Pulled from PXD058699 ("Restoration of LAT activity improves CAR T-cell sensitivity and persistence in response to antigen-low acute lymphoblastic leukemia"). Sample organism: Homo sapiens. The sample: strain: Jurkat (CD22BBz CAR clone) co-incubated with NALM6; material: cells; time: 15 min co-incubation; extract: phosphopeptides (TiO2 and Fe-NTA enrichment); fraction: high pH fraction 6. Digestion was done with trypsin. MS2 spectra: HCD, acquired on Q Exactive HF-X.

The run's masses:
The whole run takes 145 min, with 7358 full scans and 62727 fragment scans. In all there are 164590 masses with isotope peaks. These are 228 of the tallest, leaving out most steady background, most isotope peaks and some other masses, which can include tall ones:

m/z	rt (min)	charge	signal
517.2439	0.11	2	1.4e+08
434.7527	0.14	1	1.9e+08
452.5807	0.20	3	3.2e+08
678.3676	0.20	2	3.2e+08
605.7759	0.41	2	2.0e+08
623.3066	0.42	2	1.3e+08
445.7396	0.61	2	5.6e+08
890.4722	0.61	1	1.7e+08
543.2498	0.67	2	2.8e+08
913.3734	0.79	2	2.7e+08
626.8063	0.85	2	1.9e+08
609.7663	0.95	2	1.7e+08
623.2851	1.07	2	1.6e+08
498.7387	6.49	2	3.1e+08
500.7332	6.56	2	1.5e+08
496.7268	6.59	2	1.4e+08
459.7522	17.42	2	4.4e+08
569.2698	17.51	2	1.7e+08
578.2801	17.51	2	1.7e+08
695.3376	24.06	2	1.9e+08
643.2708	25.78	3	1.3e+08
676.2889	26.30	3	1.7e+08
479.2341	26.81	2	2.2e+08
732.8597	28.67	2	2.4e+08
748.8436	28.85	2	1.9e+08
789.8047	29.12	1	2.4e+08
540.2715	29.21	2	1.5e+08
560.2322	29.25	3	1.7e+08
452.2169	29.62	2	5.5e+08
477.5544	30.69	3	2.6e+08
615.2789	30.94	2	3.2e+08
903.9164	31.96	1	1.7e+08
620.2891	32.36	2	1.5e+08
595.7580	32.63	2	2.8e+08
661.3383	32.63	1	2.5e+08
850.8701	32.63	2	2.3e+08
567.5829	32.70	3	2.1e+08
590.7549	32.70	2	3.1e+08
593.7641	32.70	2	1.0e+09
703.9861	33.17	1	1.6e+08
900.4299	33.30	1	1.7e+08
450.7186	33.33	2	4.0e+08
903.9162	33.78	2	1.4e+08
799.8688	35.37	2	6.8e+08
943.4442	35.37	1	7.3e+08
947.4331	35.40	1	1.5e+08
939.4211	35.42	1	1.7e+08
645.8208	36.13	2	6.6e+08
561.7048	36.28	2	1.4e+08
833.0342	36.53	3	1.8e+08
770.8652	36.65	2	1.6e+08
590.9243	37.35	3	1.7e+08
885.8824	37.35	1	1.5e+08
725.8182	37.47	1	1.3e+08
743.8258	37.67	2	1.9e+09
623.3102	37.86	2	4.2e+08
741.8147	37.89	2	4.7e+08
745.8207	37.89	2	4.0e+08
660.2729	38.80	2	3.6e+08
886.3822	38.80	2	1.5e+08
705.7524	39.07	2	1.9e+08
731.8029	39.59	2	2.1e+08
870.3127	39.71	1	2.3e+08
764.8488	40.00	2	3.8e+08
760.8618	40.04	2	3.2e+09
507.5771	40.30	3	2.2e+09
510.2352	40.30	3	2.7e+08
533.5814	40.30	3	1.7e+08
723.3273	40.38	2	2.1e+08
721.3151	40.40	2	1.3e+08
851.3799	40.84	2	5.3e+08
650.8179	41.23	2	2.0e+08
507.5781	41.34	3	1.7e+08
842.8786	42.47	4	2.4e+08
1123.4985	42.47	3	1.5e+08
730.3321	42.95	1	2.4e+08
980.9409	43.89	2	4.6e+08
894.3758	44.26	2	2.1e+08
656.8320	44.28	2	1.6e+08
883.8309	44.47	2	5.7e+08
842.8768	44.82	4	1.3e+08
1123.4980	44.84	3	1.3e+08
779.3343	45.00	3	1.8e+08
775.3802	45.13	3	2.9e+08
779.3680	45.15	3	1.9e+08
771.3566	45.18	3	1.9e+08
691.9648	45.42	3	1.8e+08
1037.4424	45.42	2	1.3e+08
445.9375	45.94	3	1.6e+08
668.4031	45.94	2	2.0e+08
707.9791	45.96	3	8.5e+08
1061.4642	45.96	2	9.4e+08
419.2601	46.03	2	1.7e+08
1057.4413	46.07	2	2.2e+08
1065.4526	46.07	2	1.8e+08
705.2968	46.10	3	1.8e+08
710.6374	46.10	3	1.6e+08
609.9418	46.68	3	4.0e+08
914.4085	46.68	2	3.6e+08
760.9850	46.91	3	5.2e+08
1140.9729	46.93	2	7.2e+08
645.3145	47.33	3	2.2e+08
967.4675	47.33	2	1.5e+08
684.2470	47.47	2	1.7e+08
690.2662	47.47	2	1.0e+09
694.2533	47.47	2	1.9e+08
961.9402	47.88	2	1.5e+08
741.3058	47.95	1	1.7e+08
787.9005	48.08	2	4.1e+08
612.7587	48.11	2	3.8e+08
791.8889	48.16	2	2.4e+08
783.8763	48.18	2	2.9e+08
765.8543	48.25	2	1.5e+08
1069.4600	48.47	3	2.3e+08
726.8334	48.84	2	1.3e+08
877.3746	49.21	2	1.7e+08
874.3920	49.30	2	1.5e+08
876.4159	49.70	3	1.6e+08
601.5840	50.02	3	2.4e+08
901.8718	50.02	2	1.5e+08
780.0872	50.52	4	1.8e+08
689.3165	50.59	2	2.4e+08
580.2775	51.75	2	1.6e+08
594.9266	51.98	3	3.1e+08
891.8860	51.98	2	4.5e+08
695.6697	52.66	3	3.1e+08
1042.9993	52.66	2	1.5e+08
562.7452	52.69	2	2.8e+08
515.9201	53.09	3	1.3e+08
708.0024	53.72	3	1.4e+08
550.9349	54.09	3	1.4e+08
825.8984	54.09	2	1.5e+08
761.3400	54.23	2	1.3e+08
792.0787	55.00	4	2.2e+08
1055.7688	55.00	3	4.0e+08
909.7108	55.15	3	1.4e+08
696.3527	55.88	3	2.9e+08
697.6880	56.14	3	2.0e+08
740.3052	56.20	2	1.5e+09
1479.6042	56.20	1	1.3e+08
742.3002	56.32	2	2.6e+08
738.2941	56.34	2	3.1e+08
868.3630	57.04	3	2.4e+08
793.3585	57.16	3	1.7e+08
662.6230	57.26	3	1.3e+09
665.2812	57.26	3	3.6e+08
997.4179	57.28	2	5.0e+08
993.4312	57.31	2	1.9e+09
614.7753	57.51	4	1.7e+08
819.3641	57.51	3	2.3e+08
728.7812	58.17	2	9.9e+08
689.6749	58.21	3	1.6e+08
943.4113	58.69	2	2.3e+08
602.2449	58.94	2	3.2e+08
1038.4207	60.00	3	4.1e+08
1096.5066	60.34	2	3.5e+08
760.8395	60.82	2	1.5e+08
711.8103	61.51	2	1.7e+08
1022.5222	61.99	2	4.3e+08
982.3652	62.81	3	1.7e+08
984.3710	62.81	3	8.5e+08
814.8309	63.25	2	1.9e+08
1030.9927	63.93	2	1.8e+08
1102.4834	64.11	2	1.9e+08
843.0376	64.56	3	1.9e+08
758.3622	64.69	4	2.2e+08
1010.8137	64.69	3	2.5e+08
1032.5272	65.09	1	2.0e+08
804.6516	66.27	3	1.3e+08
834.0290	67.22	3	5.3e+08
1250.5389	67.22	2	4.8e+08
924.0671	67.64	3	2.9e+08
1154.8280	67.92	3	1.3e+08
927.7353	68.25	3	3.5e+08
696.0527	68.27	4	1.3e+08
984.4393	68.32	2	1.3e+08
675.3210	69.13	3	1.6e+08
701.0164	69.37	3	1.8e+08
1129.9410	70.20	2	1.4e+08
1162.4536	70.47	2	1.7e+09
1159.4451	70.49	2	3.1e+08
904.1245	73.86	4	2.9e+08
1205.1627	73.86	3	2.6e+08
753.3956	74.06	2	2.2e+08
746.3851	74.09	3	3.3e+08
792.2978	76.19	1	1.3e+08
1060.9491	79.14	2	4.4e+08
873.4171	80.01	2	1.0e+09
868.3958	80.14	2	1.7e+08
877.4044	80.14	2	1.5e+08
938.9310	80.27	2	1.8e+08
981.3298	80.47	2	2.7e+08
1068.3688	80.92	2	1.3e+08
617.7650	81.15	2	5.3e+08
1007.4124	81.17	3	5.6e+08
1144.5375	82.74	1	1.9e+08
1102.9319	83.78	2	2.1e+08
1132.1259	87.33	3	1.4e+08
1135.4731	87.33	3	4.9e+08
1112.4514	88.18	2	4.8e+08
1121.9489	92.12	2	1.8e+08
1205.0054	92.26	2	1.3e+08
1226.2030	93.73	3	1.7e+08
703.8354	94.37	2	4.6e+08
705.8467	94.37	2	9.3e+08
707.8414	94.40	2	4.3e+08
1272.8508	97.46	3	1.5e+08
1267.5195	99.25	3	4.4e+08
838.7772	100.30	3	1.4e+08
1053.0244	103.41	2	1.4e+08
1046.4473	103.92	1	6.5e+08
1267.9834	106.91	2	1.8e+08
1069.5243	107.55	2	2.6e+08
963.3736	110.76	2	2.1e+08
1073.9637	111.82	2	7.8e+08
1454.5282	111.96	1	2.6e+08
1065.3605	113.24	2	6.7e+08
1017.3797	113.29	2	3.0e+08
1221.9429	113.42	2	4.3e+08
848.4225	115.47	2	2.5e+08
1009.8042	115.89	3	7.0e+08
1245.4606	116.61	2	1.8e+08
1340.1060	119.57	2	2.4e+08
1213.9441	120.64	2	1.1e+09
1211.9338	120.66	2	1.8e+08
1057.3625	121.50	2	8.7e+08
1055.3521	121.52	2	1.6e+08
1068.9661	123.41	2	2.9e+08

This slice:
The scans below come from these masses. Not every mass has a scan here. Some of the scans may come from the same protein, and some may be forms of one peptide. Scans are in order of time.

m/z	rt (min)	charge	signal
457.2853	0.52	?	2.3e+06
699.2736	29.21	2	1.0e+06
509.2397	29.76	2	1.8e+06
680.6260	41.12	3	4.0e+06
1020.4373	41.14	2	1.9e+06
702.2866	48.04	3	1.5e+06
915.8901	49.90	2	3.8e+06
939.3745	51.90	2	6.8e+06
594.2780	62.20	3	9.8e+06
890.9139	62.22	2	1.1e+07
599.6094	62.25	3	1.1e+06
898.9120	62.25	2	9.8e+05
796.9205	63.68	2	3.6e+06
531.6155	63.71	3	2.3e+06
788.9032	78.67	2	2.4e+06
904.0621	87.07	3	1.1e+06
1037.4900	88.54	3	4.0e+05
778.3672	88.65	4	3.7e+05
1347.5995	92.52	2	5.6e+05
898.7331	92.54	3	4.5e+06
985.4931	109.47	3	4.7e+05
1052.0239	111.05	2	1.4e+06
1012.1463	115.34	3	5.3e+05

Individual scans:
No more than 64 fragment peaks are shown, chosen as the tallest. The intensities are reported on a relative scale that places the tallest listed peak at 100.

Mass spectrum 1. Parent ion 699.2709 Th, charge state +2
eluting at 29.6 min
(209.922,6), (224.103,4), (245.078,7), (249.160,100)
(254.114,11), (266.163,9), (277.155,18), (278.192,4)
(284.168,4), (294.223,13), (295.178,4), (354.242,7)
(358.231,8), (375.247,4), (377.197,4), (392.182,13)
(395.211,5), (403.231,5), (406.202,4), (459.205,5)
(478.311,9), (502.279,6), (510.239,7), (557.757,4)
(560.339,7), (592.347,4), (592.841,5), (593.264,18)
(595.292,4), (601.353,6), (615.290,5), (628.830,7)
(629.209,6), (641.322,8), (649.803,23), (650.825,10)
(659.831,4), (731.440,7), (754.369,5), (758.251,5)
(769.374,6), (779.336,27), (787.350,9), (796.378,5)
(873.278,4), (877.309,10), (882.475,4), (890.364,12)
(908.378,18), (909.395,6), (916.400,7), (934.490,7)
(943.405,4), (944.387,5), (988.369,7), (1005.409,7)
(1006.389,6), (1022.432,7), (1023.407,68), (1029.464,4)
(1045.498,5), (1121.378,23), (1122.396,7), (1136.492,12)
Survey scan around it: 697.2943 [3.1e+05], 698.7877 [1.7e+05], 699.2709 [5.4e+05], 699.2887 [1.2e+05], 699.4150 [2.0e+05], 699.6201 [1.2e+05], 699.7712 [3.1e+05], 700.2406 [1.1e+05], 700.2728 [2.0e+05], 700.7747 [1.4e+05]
Fragment assignments: 266.163 y2 +DK[Label:2H(4)], 395.211 y3 +E, 510.239 y4 +D, 877.309 y7 +GET[Phospho], 1121.378 y9 +DE, 277.155 b2 +YL, 392.182 b3 +D, 377.197 y3-H2O, 593.264 y5-H3PO4, 779.336 y7-H3PO4, 908.378 y8-H3PO4, 1023.407 y9-H3PO4, 1136.492 y10-H3PO4, 249.160 a2, 245.078 internal DE
Proposed peptide: YLDEGET[Phospho]DEDK[Label:2H(4)] - high, 99%
Protein: N(6)-adenosine-methyltransferase non-catalytic subunit METTL14 (METTL14, Q9HCE5)

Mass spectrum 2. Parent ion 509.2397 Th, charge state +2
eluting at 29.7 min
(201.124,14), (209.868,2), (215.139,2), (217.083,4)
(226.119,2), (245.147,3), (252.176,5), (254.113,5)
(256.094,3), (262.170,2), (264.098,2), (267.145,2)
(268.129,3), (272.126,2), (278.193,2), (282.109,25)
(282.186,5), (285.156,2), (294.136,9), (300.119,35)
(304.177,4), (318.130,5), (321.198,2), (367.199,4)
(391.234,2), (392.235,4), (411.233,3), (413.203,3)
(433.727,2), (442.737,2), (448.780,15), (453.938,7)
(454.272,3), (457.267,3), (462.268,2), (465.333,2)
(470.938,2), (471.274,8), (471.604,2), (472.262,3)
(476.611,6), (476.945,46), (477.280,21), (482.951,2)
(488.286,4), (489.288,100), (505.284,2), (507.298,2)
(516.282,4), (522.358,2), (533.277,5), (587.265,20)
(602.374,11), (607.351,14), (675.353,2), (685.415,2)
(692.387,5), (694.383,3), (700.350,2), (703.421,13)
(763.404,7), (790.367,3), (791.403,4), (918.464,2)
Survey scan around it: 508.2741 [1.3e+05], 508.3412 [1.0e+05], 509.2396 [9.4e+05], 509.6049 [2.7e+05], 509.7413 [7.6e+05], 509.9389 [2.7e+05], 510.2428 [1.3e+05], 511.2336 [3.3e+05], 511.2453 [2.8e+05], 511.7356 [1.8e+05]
Fragment assignments: 252.176 y2 +AR[Label:13C(6)], 587.265 y5 +PAS[Phospho], 294.136 y5++, 700.350 y6 +L, 217.083 b2 +DT, 318.130 b3 +T, 321.198 y3-H3PO4, 392.235 y4-H3PO4, 489.288 y5-H3PO4, 245.147 y5-H3PO4++, 602.374 y6-H3PO4, 703.421 y7-H3PO4, 300.119 b3-H2O, 413.203 b4-H2O, 215.139 internal TL
Proposed peptide: DTTLPAS[Phospho]AR[Label:13C(6)] - high, 99%
Protein: Hyaluronan mediated motility receptor (HMMR, O75330)

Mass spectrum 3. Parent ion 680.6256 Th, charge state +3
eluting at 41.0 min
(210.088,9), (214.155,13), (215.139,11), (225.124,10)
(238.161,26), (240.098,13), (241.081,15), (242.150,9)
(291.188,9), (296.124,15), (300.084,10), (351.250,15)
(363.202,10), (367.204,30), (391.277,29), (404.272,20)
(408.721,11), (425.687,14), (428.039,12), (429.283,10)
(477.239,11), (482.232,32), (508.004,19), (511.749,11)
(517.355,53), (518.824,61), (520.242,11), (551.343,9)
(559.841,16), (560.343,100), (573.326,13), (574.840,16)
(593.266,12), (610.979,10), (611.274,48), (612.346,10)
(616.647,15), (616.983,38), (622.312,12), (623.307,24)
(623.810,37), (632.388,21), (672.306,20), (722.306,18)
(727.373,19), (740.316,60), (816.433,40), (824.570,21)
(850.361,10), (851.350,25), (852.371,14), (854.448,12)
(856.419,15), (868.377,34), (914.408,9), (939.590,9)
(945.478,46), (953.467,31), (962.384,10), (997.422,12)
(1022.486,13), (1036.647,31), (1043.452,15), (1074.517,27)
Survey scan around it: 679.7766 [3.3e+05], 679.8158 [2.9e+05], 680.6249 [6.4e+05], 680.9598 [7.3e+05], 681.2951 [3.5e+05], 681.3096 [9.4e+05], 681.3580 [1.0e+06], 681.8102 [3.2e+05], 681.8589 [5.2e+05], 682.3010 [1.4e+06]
Fragment assignments: 238.161 y2 +GR[Label:13C(6)], 367.204 y3 +E, 482.232 y4 +D, 611.274 y5 +E, 740.316 y6 +E, 868.377 y7 +Q, 997.422 y8 +E, 291.188 b2 +R[Label:13C(6)]Q, 404.272 b3 +L, 517.355 b4 +L, 632.388 b5 +D, 914.408 b7 +S[Phospho]D, 1043.452 b8 +E, 593.266 y5-H2O, 722.306 y6-H2O, 850.361 y7-H2O, 851.350 y7-NH3, 425.687 y7-H2O++, 816.433 b7-H3PO4, 408.721 b7-H3PO4++, 945.478 b8-H3PO4, 1074.517 b9-H3PO4, 214.155 internal QL-CO, 242.150 internal QL
Proposed peptide: R[Label:13C(6)]QLLDS[Phospho]DEEQEEDEGR[Label:13C(6)] - high, 99%
Protein: Protein timeless homolog (TIMELESS, Q9UNS1)

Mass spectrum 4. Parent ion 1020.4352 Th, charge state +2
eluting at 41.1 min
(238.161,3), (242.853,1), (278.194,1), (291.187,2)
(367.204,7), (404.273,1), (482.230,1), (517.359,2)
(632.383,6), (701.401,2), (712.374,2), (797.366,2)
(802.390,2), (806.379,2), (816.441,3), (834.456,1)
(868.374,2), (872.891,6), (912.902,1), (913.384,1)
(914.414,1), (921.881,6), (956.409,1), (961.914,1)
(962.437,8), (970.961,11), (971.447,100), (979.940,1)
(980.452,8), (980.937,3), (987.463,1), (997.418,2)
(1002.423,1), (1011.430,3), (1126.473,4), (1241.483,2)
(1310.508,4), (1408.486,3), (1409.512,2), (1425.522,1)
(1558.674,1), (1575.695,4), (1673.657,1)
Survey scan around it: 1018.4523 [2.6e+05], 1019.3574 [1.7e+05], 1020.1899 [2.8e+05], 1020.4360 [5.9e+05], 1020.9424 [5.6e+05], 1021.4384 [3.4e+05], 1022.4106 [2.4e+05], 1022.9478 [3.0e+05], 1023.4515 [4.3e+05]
Same neutral mass as scan 3, in a different charge state and at about the same time. The peaks in common include that scan's b4, b5, b7, y2, y3, y4, y7 and y8.
Fragment assignments: 238.161 y2 +GR[Label:13C(6)], 367.204 y3 +E, 482.230 y4 +D, 868.374 y7 +QEE, 997.418 y8 +E, 1241.483 y10 +DE, 1408.486 y11 +S[Phospho], 291.187 b2 +R[Label:13C(6)]Q, 404.273 b3 +L, 517.359 b4 +L, 632.383 b5 +D, 914.414 b7 +S[Phospho]D, 1673.657 b13, 1310.508 y11-H3PO4, 701.401 b6-H3PO4, 1575.695 b13-H3PO4, 971.447 prec-H3PO4++, 1011.430 prec-H2O++
Proposed peptide: R[Label:13C(6)]QLLDS[Phospho]DEEQEEDEGR[Label:13C(6)] - high, 99%
Protein: Protein timeless homolog (TIMELESS, Q9UNS1)

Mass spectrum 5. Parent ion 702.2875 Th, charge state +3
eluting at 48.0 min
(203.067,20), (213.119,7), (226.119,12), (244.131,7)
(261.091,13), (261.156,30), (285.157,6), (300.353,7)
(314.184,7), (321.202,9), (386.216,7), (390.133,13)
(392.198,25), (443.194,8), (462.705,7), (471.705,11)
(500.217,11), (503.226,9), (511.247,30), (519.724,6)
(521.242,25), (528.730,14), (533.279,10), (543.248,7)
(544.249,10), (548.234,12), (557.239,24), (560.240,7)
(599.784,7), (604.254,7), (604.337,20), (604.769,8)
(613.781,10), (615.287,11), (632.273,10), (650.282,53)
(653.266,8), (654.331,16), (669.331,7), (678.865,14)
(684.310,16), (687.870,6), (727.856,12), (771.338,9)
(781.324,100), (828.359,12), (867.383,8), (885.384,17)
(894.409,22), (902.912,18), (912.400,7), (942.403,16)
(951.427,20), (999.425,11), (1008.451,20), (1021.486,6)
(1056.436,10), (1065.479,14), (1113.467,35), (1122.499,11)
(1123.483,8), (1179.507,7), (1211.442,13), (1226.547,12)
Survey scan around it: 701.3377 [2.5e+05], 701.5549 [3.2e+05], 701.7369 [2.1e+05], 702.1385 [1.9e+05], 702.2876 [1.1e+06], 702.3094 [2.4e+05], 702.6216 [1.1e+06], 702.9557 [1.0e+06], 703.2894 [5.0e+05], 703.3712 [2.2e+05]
Fragment assignments: 261.156 y2 +NK, 392.198 y3 +M, 521.242 y4 +E, 650.282 y5 +E, 781.324 y6 +M, 894.409 y7 +L, 951.427 y8 +G, 1008.451 y9 +G, 1065.479 y10 +G, 1122.499 y11 +G, 1179.507 y12 +G, 203.067 b2 +SD, 544.249 b5 +ANR, 615.287 b6 +A, 1211.442 b14, 244.131 y2-NH3, 503.226 y4-H2O, 632.273 y5-H2O, 867.383 y18-H3PO4++, 902.912 y19-H3PO4++, 684.310 b7-H3PO4, 771.338 b8-H3PO4, 828.359 b9-H3PO4, 885.384 b10-H3PO4, 443.194 b10-H3PO4++, 942.403 b11-H3PO4, 471.705 b11-H3PO4++, 999.425 b12-H3PO4, 500.217 b12-H3PO4++, 1056.436 b13-H3PO4, 528.730 b13-H3PO4++, 1113.467 b14-H3PO4, 557.239 b14-H3PO4++, 1226.547 b15-H3PO4, 613.781 b15-H3PO4++, 261.091 internal ME, 285.157 internal GGGL, 390.133 internal MEE
Proposed peptide: SDANRAS[Phospho]SGGGGGGLMEEMNK - medium, 70% or SDANRASS[Phospho]GGGGGGLMEEMNK - very low, 30%
Protein: Ena/VASP-like protein (EVL, Q9UI08)

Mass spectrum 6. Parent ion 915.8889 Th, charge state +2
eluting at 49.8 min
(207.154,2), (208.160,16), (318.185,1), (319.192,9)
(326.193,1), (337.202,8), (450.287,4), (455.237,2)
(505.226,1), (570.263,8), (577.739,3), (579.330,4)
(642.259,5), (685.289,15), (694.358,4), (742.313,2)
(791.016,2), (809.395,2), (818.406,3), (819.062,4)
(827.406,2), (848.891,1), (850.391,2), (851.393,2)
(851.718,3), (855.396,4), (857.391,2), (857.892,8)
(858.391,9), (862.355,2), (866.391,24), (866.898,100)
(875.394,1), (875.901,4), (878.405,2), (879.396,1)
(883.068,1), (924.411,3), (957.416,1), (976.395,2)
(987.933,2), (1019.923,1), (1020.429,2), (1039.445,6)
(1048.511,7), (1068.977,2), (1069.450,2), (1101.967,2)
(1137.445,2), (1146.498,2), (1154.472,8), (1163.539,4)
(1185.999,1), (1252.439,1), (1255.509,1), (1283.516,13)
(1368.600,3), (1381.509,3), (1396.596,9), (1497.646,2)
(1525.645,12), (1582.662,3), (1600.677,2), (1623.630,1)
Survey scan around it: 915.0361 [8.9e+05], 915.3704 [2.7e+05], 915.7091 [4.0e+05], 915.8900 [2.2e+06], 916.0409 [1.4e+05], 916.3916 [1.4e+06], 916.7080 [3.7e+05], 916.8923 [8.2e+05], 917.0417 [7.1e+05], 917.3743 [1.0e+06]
Fragment assignments: 208.160 y2 +GK[Label:2H(4)], 337.202 y3 +E, 450.287 y4 +I, 579.330 y5 +E, 694.358 y6 +D, 1146.498 y10, 326.193 b2 +R[Label:13C(6)]Y, 455.237 b3 +E, 570.263 b4 +D, 685.289 b5 +D, 742.313 b6 +G, 855.396 b7 +I, 1252.439 b10 +S[Phospho]DD, 1623.630 b13 +EIE, 319.192 y3-H2O, 878.405 y8-H3PO4, 1048.511 y10-H3PO4, 1163.539 y11-H3PO4, 924.411 b8-H3PO4, 1039.445 b9-H3PO4, 1154.472 b10-H3PO4, 577.739 b10-H3PO4++, 1283.516 b11-H3PO4, 642.259 b11-H3PO4++, 1396.596 b12-H3PO4, 1525.645 b13-H3PO4, 1582.662 b14-H3PO4, 827.406 a7, 866.898 prec-H3PO4++
Proposed peptide: R[Label:13C(6)]YEDDGIS[Phospho]DDEIEGK[Label:2H(4)] - high, 99%
Protein: Lysine-specific demethylase 2A (KDM2A, Q9Y2K7)

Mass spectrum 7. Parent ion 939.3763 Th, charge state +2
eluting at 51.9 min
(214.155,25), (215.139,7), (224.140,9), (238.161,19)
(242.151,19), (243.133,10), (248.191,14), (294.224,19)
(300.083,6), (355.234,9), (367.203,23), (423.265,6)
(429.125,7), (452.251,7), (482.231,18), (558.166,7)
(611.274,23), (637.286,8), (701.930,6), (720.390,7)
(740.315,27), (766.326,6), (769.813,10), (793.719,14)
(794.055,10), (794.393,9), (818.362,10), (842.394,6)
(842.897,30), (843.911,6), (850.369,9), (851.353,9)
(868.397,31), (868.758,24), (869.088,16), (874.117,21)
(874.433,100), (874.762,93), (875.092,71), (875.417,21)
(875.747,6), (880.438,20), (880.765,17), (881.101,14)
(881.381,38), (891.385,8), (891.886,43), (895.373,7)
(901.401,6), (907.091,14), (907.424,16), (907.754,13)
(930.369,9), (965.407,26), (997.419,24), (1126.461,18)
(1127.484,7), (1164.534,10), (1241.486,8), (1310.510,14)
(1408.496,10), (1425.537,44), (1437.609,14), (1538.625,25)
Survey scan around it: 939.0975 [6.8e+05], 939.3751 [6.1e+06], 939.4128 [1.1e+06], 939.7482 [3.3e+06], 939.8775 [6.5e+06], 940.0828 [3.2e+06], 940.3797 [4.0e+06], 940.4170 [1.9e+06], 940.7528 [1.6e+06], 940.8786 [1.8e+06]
Compared with scan 3, the neutral mass is about 162.12 Da lighter. The peaks in common include scan 3's y2, y3, y4, y5, y6 and y8. Moved by the same mass: that scan's b3 to 242.151 (b2 here), b4 to 355.234 (b3 here).
Fragment assignments: 238.161 y2 +GR[Label:13C(6)], 367.203 y3 +E, 482.231 y4 +D, 611.274 y5 +E, 740.315 y6 +E, 997.419 y8 +EQ, 1126.461 y9 +E, 1241.486 y10 +D, 1408.496 y11 +S[Phospho], 242.151 b2 +QL, 355.234 b3 +L, 850.369 y7-H2O, 851.353 y7-NH3, 1310.510 y11-H3PO4, 1425.537 y12-H3PO4, 1538.625 y13-H3PO4, 769.813 y13-H3PO4++, 224.140 b2-H2O, 452.251 b4-H2O, 214.155 a2, 930.369 prec-H2O++
Proposed peptide: QLLDS[Phospho]DEEQEEDEGR[Label:13C(6)] - high, 99%
Protein: Protein timeless homolog (TIMELESS, Q9UNS1)

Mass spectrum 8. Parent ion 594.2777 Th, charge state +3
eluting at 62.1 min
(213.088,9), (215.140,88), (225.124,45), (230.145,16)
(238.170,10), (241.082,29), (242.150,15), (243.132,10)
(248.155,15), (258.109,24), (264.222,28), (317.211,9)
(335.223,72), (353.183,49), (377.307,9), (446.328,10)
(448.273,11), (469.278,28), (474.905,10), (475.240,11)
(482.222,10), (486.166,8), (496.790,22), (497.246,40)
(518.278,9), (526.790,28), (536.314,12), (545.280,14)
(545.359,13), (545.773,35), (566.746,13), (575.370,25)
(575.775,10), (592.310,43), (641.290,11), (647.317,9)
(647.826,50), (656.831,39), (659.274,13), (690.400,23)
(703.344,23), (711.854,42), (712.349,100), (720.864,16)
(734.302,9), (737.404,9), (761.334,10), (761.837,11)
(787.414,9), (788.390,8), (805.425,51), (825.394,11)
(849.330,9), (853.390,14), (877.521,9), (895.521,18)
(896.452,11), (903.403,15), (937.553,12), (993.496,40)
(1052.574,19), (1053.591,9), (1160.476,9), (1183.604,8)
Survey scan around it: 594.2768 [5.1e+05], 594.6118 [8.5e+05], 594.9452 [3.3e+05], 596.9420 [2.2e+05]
Fragment assignments: 264.222 y2 +IK[Label:2H(4)], 377.307 y3 +L, 903.403 y7, 575.775 y9++ +DK[Label:2H(4)], 641.290 y10++ +M, 243.132 b2 +EL, 446.328 y4-H3PO4, 575.370 y5-H3PO4, 690.400 y6-H3PO4, 805.425 y7-H3PO4, 937.553 y8-H3PO4, 469.278 y8-H3PO4++, 1052.574 y9-H3PO4, 526.790 y9-H3PO4++, 1183.604 y10-H3PO4, 592.310 y10-H3PO4++, 656.831 y11-H3PO4++, 720.864 y12-H3PO4++, 761.334 y12-NH3++, 225.124 b2-H2O, 353.183 b3-H2O, 482.222 b4-H2O, 215.140 a2, 242.150 internal LQ, 248.155 internal DK[Label:2H(4)], 258.109 internal QE, 761.837 y12-NH3++ 13C
Proposed peptide: ELQEMDK[Label:2H(4)]DDES[Phospho]LIK[Label:2H(4)] - high, 99%
Protein: Rho GDP-dissociation inhibitor 2 (ARHGDIB, P52566)

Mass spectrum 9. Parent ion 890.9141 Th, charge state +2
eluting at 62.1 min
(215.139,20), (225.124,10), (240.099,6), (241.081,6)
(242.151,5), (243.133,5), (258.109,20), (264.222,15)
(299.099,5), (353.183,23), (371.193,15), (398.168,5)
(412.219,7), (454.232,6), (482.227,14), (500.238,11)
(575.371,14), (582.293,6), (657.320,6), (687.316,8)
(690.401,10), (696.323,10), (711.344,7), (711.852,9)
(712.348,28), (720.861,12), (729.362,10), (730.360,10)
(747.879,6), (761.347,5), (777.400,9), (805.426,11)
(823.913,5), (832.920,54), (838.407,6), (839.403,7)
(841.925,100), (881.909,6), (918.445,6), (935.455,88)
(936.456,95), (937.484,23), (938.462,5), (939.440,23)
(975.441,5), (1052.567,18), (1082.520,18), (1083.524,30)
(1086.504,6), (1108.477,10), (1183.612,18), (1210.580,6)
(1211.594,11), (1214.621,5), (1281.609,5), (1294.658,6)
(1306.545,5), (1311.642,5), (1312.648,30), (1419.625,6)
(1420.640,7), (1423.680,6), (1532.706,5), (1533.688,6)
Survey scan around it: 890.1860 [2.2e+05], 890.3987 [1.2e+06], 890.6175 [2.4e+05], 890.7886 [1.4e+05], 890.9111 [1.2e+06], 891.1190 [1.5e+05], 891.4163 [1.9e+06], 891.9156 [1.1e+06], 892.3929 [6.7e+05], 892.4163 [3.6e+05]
Fragment assignments: 264.222 y2 +IK[Label:2H(4)], 243.133 b2 +EL, 371.193 b3 +Q, 500.238 b4 +E, 1108.477 b9, 575.371 y5-H3PO4, 690.401 y6-H3PO4, 805.426 y7-H3PO4, 1052.567 y9-H3PO4, 1183.612 y10-H3PO4, 1312.648 y11-H3PO4, 720.861 y12-H3PO4++, 761.347 y12-NH3++, 777.400 y13-H3PO4++, 225.124 b2-H2O, 353.183 b3-H2O, 482.227 b4-H2O, 975.441 b8-H2O, 1306.545 b11-H3PO4, 1419.625 b12-H3PO4, 1532.706 b13-H3PO4, 215.139 a2, 841.925 prec-H3PO4++, 881.909 prec-H2O++, 1420.640 b12-H3PO4 13C
Proposed peptide: ELQEMDK[Label:2H(4)]DDES[Phospho]LIK[Label:2H(4)] - high, 99%
Protein: Rho GDP-dissociation inhibitor 2 (ARHGDIB, P52566)

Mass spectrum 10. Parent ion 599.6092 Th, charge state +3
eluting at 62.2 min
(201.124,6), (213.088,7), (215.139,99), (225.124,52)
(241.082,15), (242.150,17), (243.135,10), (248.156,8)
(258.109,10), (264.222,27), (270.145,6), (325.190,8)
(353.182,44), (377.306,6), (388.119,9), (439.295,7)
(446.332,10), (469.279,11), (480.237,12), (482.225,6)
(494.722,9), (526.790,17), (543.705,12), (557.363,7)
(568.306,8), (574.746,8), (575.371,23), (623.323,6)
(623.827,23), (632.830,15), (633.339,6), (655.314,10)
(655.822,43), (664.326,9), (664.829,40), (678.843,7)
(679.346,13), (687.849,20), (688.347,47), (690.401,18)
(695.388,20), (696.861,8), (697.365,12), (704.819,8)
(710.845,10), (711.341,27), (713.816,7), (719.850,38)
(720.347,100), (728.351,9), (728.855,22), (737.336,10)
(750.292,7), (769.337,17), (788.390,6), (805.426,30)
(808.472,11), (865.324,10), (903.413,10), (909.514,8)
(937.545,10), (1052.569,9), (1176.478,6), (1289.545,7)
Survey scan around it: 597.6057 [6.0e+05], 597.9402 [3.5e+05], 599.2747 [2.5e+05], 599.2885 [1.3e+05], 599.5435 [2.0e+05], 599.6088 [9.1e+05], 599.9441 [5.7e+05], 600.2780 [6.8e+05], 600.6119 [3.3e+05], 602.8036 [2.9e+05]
Relative to scan 8, this peptide measures about 15.99 Da heavier. Recurring here: that scan's b2, y2 and y3.
Fragment assignments: 264.222 y2 +IK[Label:2H(4)], 377.306 y3 +L, 713.816 y11++, 243.135 b2 +EL, 446.332 y4-H3PO4, 575.371 y5-H3PO4, 690.401 y6-H3PO4, 805.426 y7-H3PO4, 937.545 y8-H3PO4, 469.279 y8-H3PO4++, 1052.569 y9-H3PO4, 526.790 y9-H3PO4++, 664.829 y11-H3PO4++, 704.819 y11-H2O++, 728.855 y12-H3PO4++, 769.337 y12-NH3++, 225.124 b2-H2O, 353.182 b3-H2O, 482.225 b4-H2O, 215.139 a2, 242.150 internal LQ, 248.156 internal DK[Label:2H(4)], 258.109 internal QE
Proposed peptide: ELQEM[Oxidation]DK[Label:2H(4)]DDES[Phospho]LIK[Label:2H(4)] - high, 99%
Protein: Rho GDP-dissociation inhibitor 2 (ARHGDIB, P52566)

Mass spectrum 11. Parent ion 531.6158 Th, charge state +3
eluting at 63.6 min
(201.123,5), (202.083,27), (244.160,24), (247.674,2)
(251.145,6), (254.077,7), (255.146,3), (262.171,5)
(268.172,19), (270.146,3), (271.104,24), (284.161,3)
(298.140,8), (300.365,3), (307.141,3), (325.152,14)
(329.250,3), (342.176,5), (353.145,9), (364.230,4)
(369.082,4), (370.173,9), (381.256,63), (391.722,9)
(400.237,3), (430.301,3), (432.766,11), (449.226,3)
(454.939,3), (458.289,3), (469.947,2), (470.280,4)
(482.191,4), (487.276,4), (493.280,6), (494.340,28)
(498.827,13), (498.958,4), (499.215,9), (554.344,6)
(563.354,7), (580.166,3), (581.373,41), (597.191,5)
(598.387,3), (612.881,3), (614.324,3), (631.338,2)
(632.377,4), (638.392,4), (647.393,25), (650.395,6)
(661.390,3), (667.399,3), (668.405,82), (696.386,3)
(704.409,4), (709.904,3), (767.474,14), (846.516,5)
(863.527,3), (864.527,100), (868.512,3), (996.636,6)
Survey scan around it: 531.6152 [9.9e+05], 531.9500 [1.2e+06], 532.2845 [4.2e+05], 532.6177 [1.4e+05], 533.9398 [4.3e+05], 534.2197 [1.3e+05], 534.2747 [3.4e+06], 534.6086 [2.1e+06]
Fragment assignments: 268.172 y2 +SR[Label:13C(6)], 381.256 y3 +L, 494.340 y4 +I, 247.674 y4++, 581.373 y5 +S, 668.405 y6 +S, 767.474 y7 +V, 864.527 y8 +P, 432.766 y8++, 498.827 y9++ +K[Label:2H(4)], 563.354 y10++ +E, 612.881 y11++ +V, 696.386 y12++ +S[Phospho], 202.083 b2 +SN, 369.082 b3 +S[Phospho], 597.191 b5 +VE, 251.145 y2-NH3, 364.230 y3-NH3, 650.395 y6-H2O, 846.516 y8-H2O, 554.344 y10-H2O++, 647.393 y12-H3PO4++, 704.409 y13-H3PO4++, 271.104 b3-H3PO4, 370.173 b4-H3PO4, 499.215 b5-H3PO4, 580.166 b5-NH3, 631.338 b6-H3PO4, 498.958 prec-H3PO4+++, 201.123 internal SI, 244.160 internal EK[Label:2H(4)]-H2O, 262.171 internal EK[Label:2H(4)], 284.161 internal PVS, 329.250 internal K[Label:2H(4)]PV, 458.289 internal VEK[Label:2H(4)]P
Proposed peptide: SNS[Phospho]VEK[Label:2H(4)]PVSSILSR[Label:13C(6)] - high, 99%
Protein: Ena/VASP-like protein (EVL, Q9UI08)

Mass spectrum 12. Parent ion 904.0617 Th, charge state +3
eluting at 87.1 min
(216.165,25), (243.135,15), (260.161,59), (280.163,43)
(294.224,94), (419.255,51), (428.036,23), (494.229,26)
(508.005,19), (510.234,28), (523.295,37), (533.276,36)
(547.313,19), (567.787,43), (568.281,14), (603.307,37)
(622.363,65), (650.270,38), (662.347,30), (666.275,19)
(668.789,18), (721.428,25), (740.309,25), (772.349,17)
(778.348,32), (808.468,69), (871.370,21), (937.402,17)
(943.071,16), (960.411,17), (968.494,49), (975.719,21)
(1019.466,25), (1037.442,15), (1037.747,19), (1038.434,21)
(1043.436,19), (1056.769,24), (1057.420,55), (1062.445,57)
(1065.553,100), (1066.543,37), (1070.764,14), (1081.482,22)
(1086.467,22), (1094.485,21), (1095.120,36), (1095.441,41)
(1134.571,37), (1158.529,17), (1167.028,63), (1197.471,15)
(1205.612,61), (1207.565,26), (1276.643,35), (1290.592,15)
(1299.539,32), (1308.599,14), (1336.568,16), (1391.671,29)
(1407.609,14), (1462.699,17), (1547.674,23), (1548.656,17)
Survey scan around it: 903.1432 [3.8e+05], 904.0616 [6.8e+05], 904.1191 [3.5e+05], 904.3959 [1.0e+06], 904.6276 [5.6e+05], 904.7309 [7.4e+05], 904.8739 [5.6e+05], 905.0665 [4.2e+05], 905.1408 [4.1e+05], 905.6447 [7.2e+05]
Fragment assignments: 294.224 y2 +LR[Label:13C(6)], 523.295 y4 +ND, 622.363 y5 +V, 721.428 y6 +V, 808.468 y7 +S, 968.494 y8 +C[Carbamidomethyl], 1065.553 y9 +P, 533.276 y9++, 280.163 b2 +M[Oxidation]K[Label:2H(4)], 1019.466 b10, 510.234 b10++, 1336.568 b13 +MAD, 668.789 b13++, 1407.609 b14 +A, 1134.571 y10-H3PO4, 567.787 y10-H3PO4++, 1205.612 y11-H3PO4, 603.307 y11-H3PO4++, 1276.643 y12-H3PO4, 1391.671 y13-H3PO4, 1462.699 y14-H3PO4, 1167.028 y23-H3PO4++, 216.165 b2-CH4SO, 1547.674 b16-H3PO4
Proposed peptide: M[Oxidation]K[Label:2H(4)]PPAAC[Carbamidomethyl]AGDMADAAS[Phospho]PC[Carbamidomethyl]SVVNDLR[Label:13C(6)] - high, 99%
Protein: Thimet oligopeptidase (THOP1, P52888)

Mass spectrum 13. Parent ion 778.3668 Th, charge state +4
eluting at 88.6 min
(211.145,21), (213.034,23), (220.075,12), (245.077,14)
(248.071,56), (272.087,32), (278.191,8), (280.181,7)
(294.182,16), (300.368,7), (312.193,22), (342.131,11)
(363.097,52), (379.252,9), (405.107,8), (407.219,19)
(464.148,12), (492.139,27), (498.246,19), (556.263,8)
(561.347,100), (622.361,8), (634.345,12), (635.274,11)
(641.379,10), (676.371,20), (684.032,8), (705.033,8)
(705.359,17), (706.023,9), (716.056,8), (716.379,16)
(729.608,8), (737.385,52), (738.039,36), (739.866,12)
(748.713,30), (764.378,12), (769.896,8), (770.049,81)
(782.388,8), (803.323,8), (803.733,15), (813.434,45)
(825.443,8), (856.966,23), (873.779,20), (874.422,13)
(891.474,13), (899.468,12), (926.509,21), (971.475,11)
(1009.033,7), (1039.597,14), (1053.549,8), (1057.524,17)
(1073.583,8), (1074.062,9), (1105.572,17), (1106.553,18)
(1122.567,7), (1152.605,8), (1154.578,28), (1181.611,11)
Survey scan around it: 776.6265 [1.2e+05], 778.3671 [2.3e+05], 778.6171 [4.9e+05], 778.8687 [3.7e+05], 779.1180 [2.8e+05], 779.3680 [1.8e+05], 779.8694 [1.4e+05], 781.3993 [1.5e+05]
Fragment assignments: 278.191 y2 +PR[Label:13C(6)], 561.347 y5 +PVS, 676.371 y6 +D, 813.434 y7 +H, 407.219 y7++, 926.509 y8 +I, 1039.597 y9 +L, 856.966 y15++, 1057.524 y18++ +PHS[Phospho], 1154.578 y20++ +PP, 770.049 y20+++, 803.733 y21+++ +T, 873.779 y23+++ +PL, 248.071 b2 +SC[Carbamidomethyl], 363.097 b3 +D, 492.139 b4 +E, 803.323 b7 +PLT, 891.474 y16-H3PO4++, 1105.572 y20-H3PO4++, 1122.567 y20-CH4SO++, 220.075 a2, 464.148 a4, 211.145 internal PL, 245.077 internal DE, 294.182 internal PLT-H2O, 312.193 internal PLT, 342.131 internal DEP, 405.107 internal C[Carbamidomethyl]DE
Proposed peptide: SC[Carbamidomethyl]DEPLTPPPHS[Phospho]PTSM[Oxidation]LQLIHDPVSPR[Label:13C(6)] - fairly high, 90%
Protein: Lysine-specific demethylase 2A (KDM2A, Q9Y2K7)

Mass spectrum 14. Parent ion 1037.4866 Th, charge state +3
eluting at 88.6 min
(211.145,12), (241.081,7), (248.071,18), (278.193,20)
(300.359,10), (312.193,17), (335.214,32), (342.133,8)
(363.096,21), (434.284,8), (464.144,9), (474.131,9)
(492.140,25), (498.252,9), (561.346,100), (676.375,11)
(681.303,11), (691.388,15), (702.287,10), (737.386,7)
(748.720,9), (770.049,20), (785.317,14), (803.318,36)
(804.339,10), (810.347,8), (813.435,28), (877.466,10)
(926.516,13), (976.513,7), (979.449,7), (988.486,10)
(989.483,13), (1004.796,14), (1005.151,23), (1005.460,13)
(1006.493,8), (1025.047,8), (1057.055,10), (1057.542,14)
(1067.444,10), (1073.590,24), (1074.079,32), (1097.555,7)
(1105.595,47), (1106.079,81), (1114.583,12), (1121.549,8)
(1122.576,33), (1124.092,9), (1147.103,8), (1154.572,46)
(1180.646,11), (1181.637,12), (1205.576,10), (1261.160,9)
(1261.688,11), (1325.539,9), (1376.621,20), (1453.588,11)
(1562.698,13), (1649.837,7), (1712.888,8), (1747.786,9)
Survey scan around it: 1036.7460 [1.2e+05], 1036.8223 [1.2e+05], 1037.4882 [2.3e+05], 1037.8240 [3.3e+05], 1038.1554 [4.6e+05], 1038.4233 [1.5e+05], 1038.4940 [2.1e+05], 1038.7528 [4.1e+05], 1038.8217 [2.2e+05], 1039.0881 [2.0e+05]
Same neutral mass as scan 13, in a different charge state and at about the same time. Recurring here: that scan's b4, b7, y2, y5, y6, y7, y8 and y20++.
Fragment assignments: 278.193 y2 +PR[Label:13C(6)], 561.346 y5 +PVS, 676.375 y6 +D, 813.435 y7 +H, 926.516 y8 +I, 1154.572 y20++, 248.071 b2 +SC[Carbamidomethyl], 363.096 b3 +D, 492.140 b4 +E, 702.287 b6 +PL, 803.318 b7 +T, 1057.055 y19-H3PO4++, 1105.595 y20-H3PO4++, 1122.576 y20-CH4SO++, 1261.160 y23-H3PO4++, 474.131 b4-H2O, 785.317 b7-H2O, 464.144 a4, 312.193 internal PLT, 342.133 internal DEP
Proposed peptide: SC[Carbamidomethyl]DEPLTPPPHS[Phospho]PTSM[Oxidation]LQLIHDPVSPR[Label:13C(6)] - medium, 75% or SC[Carbamidomethyl]DEPLTPPPHSPTS[Phospho]M[Oxidation]LQLIHDPVSPR[Label:13C(6)] - very low, 10%
Protein: Lysine-specific demethylase 2A (KDM2A, Q9Y2K7)

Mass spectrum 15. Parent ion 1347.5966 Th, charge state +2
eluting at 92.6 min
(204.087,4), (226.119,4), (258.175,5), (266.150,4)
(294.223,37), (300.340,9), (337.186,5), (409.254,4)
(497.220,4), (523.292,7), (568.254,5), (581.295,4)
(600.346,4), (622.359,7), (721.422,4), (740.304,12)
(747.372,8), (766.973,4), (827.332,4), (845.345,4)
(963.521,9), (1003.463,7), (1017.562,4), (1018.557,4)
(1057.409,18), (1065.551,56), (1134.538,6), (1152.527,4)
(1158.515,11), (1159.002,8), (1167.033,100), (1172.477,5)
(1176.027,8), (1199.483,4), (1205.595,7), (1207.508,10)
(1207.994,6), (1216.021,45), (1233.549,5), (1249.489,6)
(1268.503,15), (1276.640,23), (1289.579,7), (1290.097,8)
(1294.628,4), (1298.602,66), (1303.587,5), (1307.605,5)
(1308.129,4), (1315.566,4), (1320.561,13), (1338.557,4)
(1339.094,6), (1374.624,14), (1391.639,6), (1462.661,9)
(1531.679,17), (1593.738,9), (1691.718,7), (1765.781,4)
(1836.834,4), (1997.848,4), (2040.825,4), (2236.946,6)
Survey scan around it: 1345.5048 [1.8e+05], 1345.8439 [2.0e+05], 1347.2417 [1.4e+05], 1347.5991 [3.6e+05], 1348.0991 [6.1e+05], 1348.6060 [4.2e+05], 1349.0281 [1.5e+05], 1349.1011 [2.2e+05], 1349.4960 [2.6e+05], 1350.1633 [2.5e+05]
Relative to scan 12, the neutral mass is about 15.98 Da lighter. Recurring here: scan 12's y2, y4, y5, y6 and y9. Shifted by that mass: that scan's b10 to 1003.463, b13 to 1320.561.
Fragment assignments: 294.223 y2 +LR[Label:13C(6)], 409.254 y3 +D, 523.292 y4 +N, 622.359 y5 +V, 721.422 y6 +V, 1065.551 y9 +PC[Carbamidomethyl]S, 1303.587 y11 +AS[Phospho], 1374.624 y12 +A, 1691.718 y15 +MAD, 2236.946 y21, 1216.021 y23++ +PP, 600.346 b6, 1003.463 b10, 1320.561 b13 +MAD, 1462.661 b15 +AA, 1205.595 y11-H3PO4, 1276.640 y12-H3PO4, 1593.738 y15-H3PO4, 1765.781 y17-H3PO4, 1836.834 y18-H3PO4, 1167.033 y23-H3PO4++, 1207.508 y23-NH3++, 1531.679 b16-H3PO4, 1298.602 prec-H3PO4++, 1339.094 prec-NH3++, 266.150 internal PPA, 337.186 internal PPAA, 497.220 internal PPAAC[Carbamidomethyl], 568.254 internal PPAAC[Carbamidomethyl]A
Proposed peptide: MK[Label:2H(4)]PPAAC[Carbamidomethyl]AGDMADAAS[Phospho]PC[Carbamidomethyl]SVVNDLR[Label:13C(6)] - high, 99%
Protein: Thimet oligopeptidase (THOP1, P52888)

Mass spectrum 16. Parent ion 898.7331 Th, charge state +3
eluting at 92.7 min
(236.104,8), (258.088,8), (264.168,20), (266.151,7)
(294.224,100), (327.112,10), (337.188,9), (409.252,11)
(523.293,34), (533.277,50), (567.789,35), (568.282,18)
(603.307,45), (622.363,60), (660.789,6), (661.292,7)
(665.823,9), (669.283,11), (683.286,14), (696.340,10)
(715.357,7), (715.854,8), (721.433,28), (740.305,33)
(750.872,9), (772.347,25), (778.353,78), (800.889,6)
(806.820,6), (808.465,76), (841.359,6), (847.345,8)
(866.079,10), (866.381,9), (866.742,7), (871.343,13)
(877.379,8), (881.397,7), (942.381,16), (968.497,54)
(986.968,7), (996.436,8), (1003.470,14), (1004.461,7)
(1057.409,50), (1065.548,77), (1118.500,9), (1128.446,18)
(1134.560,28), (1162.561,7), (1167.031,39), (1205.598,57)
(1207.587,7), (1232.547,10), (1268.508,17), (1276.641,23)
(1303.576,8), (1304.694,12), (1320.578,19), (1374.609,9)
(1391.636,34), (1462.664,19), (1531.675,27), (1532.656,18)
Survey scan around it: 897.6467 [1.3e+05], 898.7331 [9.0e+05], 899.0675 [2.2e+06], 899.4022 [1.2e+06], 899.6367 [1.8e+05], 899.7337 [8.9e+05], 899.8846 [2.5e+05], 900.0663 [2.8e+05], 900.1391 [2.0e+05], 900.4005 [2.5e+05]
The same neutral mass as scan 15, at another charge and at about the same time. Recurring here: scan 15's y2, y3, y4, y5, y6, y9, y11 and y12.
Fragment assignments: 294.224 y2 +LR[Label:13C(6)], 409.252 y3 +D, 523.293 y4 +N, 622.363 y5 +V, 721.433 y6 +V, 808.465 y7 +S, 968.497 y8 +C[Carbamidomethyl], 1065.548 y9 +P, 533.277 y9++, 1232.547 y10 +S[Phospho], 1303.576 y11 +A, 1374.609 y12 +A, 264.168 b2 +MK[Label:2H(4)], 1003.470 b10, 1320.578 b13 +MAD, 660.789 b13++, 1462.664 b15 +AA, 1134.560 y10-H3PO4, 567.789 y10-H3PO4++, 1205.598 y11-H3PO4, 603.307 y11-H3PO4++, 1276.641 y12-H3PO4, 696.340 y13-H3PO4++, 1118.500 y22-H3PO4++, 1167.031 y23-H3PO4++, 1531.675 b16-H3PO4, 806.820 b16-NH3++, 866.079 prec-H3PO4+++, 266.151 internal PPA, 337.188 internal PPAA, 661.292 b13++ 13C
Proposed peptide: MK[Label:2H(4)]PPAAC[Carbamidomethyl]AGDMADAAS[Phospho]PC[Carbamidomethyl]SVVNDLR[Label:13C(6)] - high, 99%
Protein: Thimet oligopeptidase (THOP1, P52888)

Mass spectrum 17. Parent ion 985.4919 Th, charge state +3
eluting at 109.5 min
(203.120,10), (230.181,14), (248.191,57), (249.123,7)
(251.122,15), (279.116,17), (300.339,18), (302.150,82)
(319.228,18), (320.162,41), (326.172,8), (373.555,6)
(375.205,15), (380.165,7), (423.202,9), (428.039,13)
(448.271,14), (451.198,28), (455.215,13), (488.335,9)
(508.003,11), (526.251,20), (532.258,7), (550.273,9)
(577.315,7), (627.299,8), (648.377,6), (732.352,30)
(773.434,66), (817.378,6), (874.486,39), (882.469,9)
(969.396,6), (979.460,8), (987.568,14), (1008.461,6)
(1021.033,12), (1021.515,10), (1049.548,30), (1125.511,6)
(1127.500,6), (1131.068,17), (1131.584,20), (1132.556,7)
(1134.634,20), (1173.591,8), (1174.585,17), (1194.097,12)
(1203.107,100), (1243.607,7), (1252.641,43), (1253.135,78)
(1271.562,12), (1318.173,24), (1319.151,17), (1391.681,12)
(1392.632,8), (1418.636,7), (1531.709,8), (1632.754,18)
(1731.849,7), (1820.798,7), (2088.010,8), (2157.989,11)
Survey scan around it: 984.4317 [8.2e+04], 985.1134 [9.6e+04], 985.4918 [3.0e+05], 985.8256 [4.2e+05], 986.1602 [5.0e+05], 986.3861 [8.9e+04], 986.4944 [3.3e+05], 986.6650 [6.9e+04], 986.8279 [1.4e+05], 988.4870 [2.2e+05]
Fragment assignments: 248.191 y2 +PK[Label:2H(4)], 319.228 y3 +A, 448.271 y4 +E, 577.315 y5 +E, 773.434 y7 +PV, 874.486 y8 +T, 987.568 y9 +L, 1134.634 y10 +F, 1021.033 y17++, 1049.548 y18++ +G, 1131.068 y19++ +Y, 1174.585 y20++ +S, 1203.107 y21++ +G, 1252.641 y22++ +V, 1318.173 y23++ +M, 1391.681 y24++ +F, 320.162 b3 +ATF, 451.198 b4 +M, 550.273 b5 +V, 1173.591 b11, 1820.798 b16, 230.181 y2-H2O, 1194.097 y21-H2O++, 1243.607 y22-H2O++, 302.150 b3-H2O, 532.258 b5-H2O, 627.299 b12-NH3++, 249.123 internal TF, 251.122 internal FM-CO, 279.116 internal FM, 326.172 internal PVE, 380.165 internal TFM, 455.215 internal PVEE, 526.251 internal PVEEA, 1253.135 y22++ 13C
Proposed peptide: ATFMVGSYGPR[Label:13C(6)]PEEYEFLTPVEEAPK[Label:2H(4)] - high, 99%
Protein: Rho GDP-dissociation inhibitor 2 (ARHGDIB, P52566)

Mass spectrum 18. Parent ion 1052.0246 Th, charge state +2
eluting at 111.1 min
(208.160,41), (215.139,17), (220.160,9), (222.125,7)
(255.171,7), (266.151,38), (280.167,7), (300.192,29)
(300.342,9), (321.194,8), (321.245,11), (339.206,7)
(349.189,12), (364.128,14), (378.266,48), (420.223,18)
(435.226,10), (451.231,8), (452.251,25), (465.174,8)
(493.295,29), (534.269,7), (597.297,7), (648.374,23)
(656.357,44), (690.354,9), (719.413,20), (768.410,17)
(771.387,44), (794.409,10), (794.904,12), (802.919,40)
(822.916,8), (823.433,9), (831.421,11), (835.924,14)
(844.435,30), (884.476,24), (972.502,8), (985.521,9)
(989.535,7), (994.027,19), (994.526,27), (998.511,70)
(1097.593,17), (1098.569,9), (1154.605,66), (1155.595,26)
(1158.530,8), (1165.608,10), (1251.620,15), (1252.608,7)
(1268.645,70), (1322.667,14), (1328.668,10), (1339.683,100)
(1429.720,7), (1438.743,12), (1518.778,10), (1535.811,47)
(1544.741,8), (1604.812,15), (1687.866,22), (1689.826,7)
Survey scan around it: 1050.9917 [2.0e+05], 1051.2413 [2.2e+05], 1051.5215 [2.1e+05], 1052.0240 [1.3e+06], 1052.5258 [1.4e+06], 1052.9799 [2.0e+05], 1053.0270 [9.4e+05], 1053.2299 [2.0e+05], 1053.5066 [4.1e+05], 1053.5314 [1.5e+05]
Fragment assignments: 208.160 y2 +GK[Label:2H(4)], 321.245 y3 +L, 378.266 y4 +G, 493.295 y5 +D, 656.357 y6 +Y, 771.387 y7 +D, 884.476 y8 +L, 998.511 y9 +N, 1097.593 y10 +V, 1154.605 y11 +G, 1268.645 y12 +N, 1339.683 y13 +A, 1438.743 y14 +V, 1535.811 y15 +P, 768.410 y15++, 300.192 b3 +SVL, 1251.620 y12-NH3, 1322.667 y13-NH3, 1518.778 y15-NH3, 1604.812 y16-H3PO4, 802.919 y16-H3PO4++, 215.139 internal LT, 364.128 internal S[Phospho]PV, 465.174 internal TS[Phospho]PV
Proposed peptide: SVLTS[Phospho]PVANGVNLDYDGLGK[Label:2H(4)] - high, 98%
Protein: Lysine-specific demethylase 2A (KDM2A, Q9Y2K7)

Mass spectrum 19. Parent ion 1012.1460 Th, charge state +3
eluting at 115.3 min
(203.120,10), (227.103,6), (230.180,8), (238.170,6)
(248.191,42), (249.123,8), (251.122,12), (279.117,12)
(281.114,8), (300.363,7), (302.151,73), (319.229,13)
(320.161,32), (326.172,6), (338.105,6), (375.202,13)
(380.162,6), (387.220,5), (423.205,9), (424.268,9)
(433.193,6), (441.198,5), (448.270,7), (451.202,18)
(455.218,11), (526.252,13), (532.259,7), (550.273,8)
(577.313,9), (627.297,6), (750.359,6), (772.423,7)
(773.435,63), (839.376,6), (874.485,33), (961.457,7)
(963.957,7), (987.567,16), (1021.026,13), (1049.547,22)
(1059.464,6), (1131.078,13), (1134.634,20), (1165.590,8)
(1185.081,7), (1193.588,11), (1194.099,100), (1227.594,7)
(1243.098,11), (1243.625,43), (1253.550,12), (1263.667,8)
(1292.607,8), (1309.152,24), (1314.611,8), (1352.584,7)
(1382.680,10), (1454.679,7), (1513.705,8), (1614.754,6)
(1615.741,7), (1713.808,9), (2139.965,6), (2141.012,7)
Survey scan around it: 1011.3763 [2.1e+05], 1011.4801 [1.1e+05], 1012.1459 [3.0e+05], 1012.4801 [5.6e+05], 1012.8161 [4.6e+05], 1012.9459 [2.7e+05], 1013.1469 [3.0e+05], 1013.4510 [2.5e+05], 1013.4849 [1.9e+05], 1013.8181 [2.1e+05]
Relative to scan 17, the neutral mass is about 79.96 Da heavier. The peaks in common include that scan's y5, y7, y8, y9, y10, y17++, y18++ and y19++. Moved by the same mass, divided by the ion's charge: that scan's b11 to 1253.550, y21++ to 1243.098, y22++ to 1292.607.
Fragment assignments: 248.191 y2 +PK[Label:2H(4)], 319.229 y3 +A, 448.270 y4 +E, 577.313 y5 +E, 773.435 y7 +PV, 387.220 y7++, 874.485 y8 +T, 987.567 y9 +L, 1134.634 y10 +F, 1263.667 y11 +E, 1021.026 y17++, 1049.547 y18++ +G, 1131.078 y19++ +Y, 1243.098 y21++ +GS[Phospho], 1292.607 y22++ +V, 320.161 b3 +ATF, 451.202 b4 +M, 550.273 b5 +V, 1253.550 b11, 230.180 y2-H2O, 1165.590 y20-H3PO4++, 1194.099 y21-H3PO4++, 1243.625 y22-H3PO4++, 1309.152 y23-H3PO4++, 1382.680 y24-H3PO4++, 302.151 b3-H2O, 433.193 b4-H2O, 532.259 b5-H2O, 839.376 b8-H3PO4, 423.205 a4, 227.103 internal PE, 249.123 internal TF, 251.122 internal FM-CO, 279.117 internal FM, 326.172 internal PVE, 380.162 internal TFM, 526.252 internal PVEEA
Proposed peptide: ATFMVGS[Phospho]YGPR[Label:13C(6)]PEEYEFLTPVEEAPK[Label:2H(4)] - high, 99%
Protein: Rho GDP-dissociation inhibitor 2 (ARHGDIB, P52566)

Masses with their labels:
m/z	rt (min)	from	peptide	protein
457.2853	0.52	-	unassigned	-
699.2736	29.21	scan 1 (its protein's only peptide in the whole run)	YLDEGET[Phospho]DEDK[Label:2H(4)]	METTL14 (rests on one peptide)
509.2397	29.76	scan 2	DTTLPAS[Phospho]AR[Label:13C(6)]	HMMR
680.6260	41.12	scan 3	R[Label:13C(6)]QLLDS[Phospho]DEEQEEDEGR[Label:13C(6)]	TIMELESS
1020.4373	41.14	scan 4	R[Label:13C(6)]QLLDS[Phospho]DEEQEEDEGR[Label:13C(6)]	TIMELESS
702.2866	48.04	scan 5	SDANRAS[Phospho]SGGGGGGLMEEMNK (site uncertain)	EVL
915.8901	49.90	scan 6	R[Label:13C(6)]YEDDGIS[Phospho]DDEIEGK[Label:2H(4)]	KDM2A
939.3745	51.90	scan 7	QLLDS[Phospho]DEEQEEDEGR[Label:13C(6)]	TIMELESS
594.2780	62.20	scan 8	ELQEMDK[Label:2H(4)]DDES[Phospho]LIK[Label:2H(4)]	ARHGDIB
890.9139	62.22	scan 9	ELQEMDK[Label:2H(4)]DDES[Phospho]LIK[Label:2H(4)]	ARHGDIB
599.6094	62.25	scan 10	ELQEM[Oxidation]DK[Label:2H(4)]DDES[Phospho]LIK[Label:2H(4)]	ARHGDIB
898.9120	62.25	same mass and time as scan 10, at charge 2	ELQEM[Oxidation]DK[Label:2H(4)]DDES[Phospho]LIK[Label:2H(4)]	ARHGDIB
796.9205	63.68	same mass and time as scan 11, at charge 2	SNS[Phospho]VEK[Label:2H(4)]PVSSILSR[Label:13C(6)]	EVL
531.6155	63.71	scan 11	SNS[Phospho]VEK[Label:2H(4)]PVSSILSR[Label:13C(6)]	EVL
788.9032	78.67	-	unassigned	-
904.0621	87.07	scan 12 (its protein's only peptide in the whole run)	M[Oxidation]K[Label:2H(4)]PPAAC[Carbamidomethyl]AGDMADAAS[Phospho]PC[Carbamidomethyl]SVVNDLR[Label:13C(6)]	THOP1 (rests on one peptide)
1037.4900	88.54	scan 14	SC[Carbamidomethyl]DEPLTPPPHS[Phospho]PTSM[Oxidation]LQLIHDPVSPR[Label:13C(6)] (site uncertain)	KDM2A
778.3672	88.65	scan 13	SC[Carbamidomethyl]DEPLTPPPHS[Phospho]PTSM[Oxidation]LQLIHDPVSPR[Label:13C(6)]	KDM2A
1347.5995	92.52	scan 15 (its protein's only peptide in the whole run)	MK[Label:2H(4)]PPAAC[Carbamidomethyl]AGDMADAAS[Phospho]PC[Carbamidomethyl]SVVNDLR[Label:13C(6)]	THOP1 (rests on one peptide)
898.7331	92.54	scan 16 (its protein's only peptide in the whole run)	MK[Label:2H(4)]PPAAC[Carbamidomethyl]AGDMADAAS[Phospho]PC[Carbamidomethyl]SVVNDLR[Label:13C(6)]	THOP1 (rests on one peptide)
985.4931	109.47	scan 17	ATFMVGSYGPR[Label:13C(6)]PEEYEFLTPVEEAPK[Label:2H(4)]	ARHGDIB
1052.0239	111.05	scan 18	SVLTS[Phospho]PVANGVNLDYDGLGK[Label:2H(4)]	KDM2A
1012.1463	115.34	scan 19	ATFMVGS[Phospho]YGPR[Label:13C(6)]PEEYEFLTPVEEAPK[Label:2H(4)]	ARHGDIB

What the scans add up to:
- Scans 3, 4 and 7: 2 peptides of Protein timeless homolog (TIMELESS, Q9UNS1). These scans cover residues 1168-1183 of its 1208 residues.
- Scans 5 and 11: 2 peptides of Ena/VASP-like protein (EVL, Q9UI08). These scans cover residues 253-273 and 329-342 of its 416 residues.
- Scans 6, 13, 14 and 18: 3 peptides of Lysine-specific demethylase 2A (KDM2A, Q9Y2K7). These scans cover residues 21-35, 390-409 and 707-733 of its 1162 residues.
- Scans 8, 9, 10, 17 and 19: 2 peptides of Rho GDP-dissociation inhibitor 2 (ARHGDIB, P52566). These scans cover residues 34-47 and 139-164 of its 201 residues.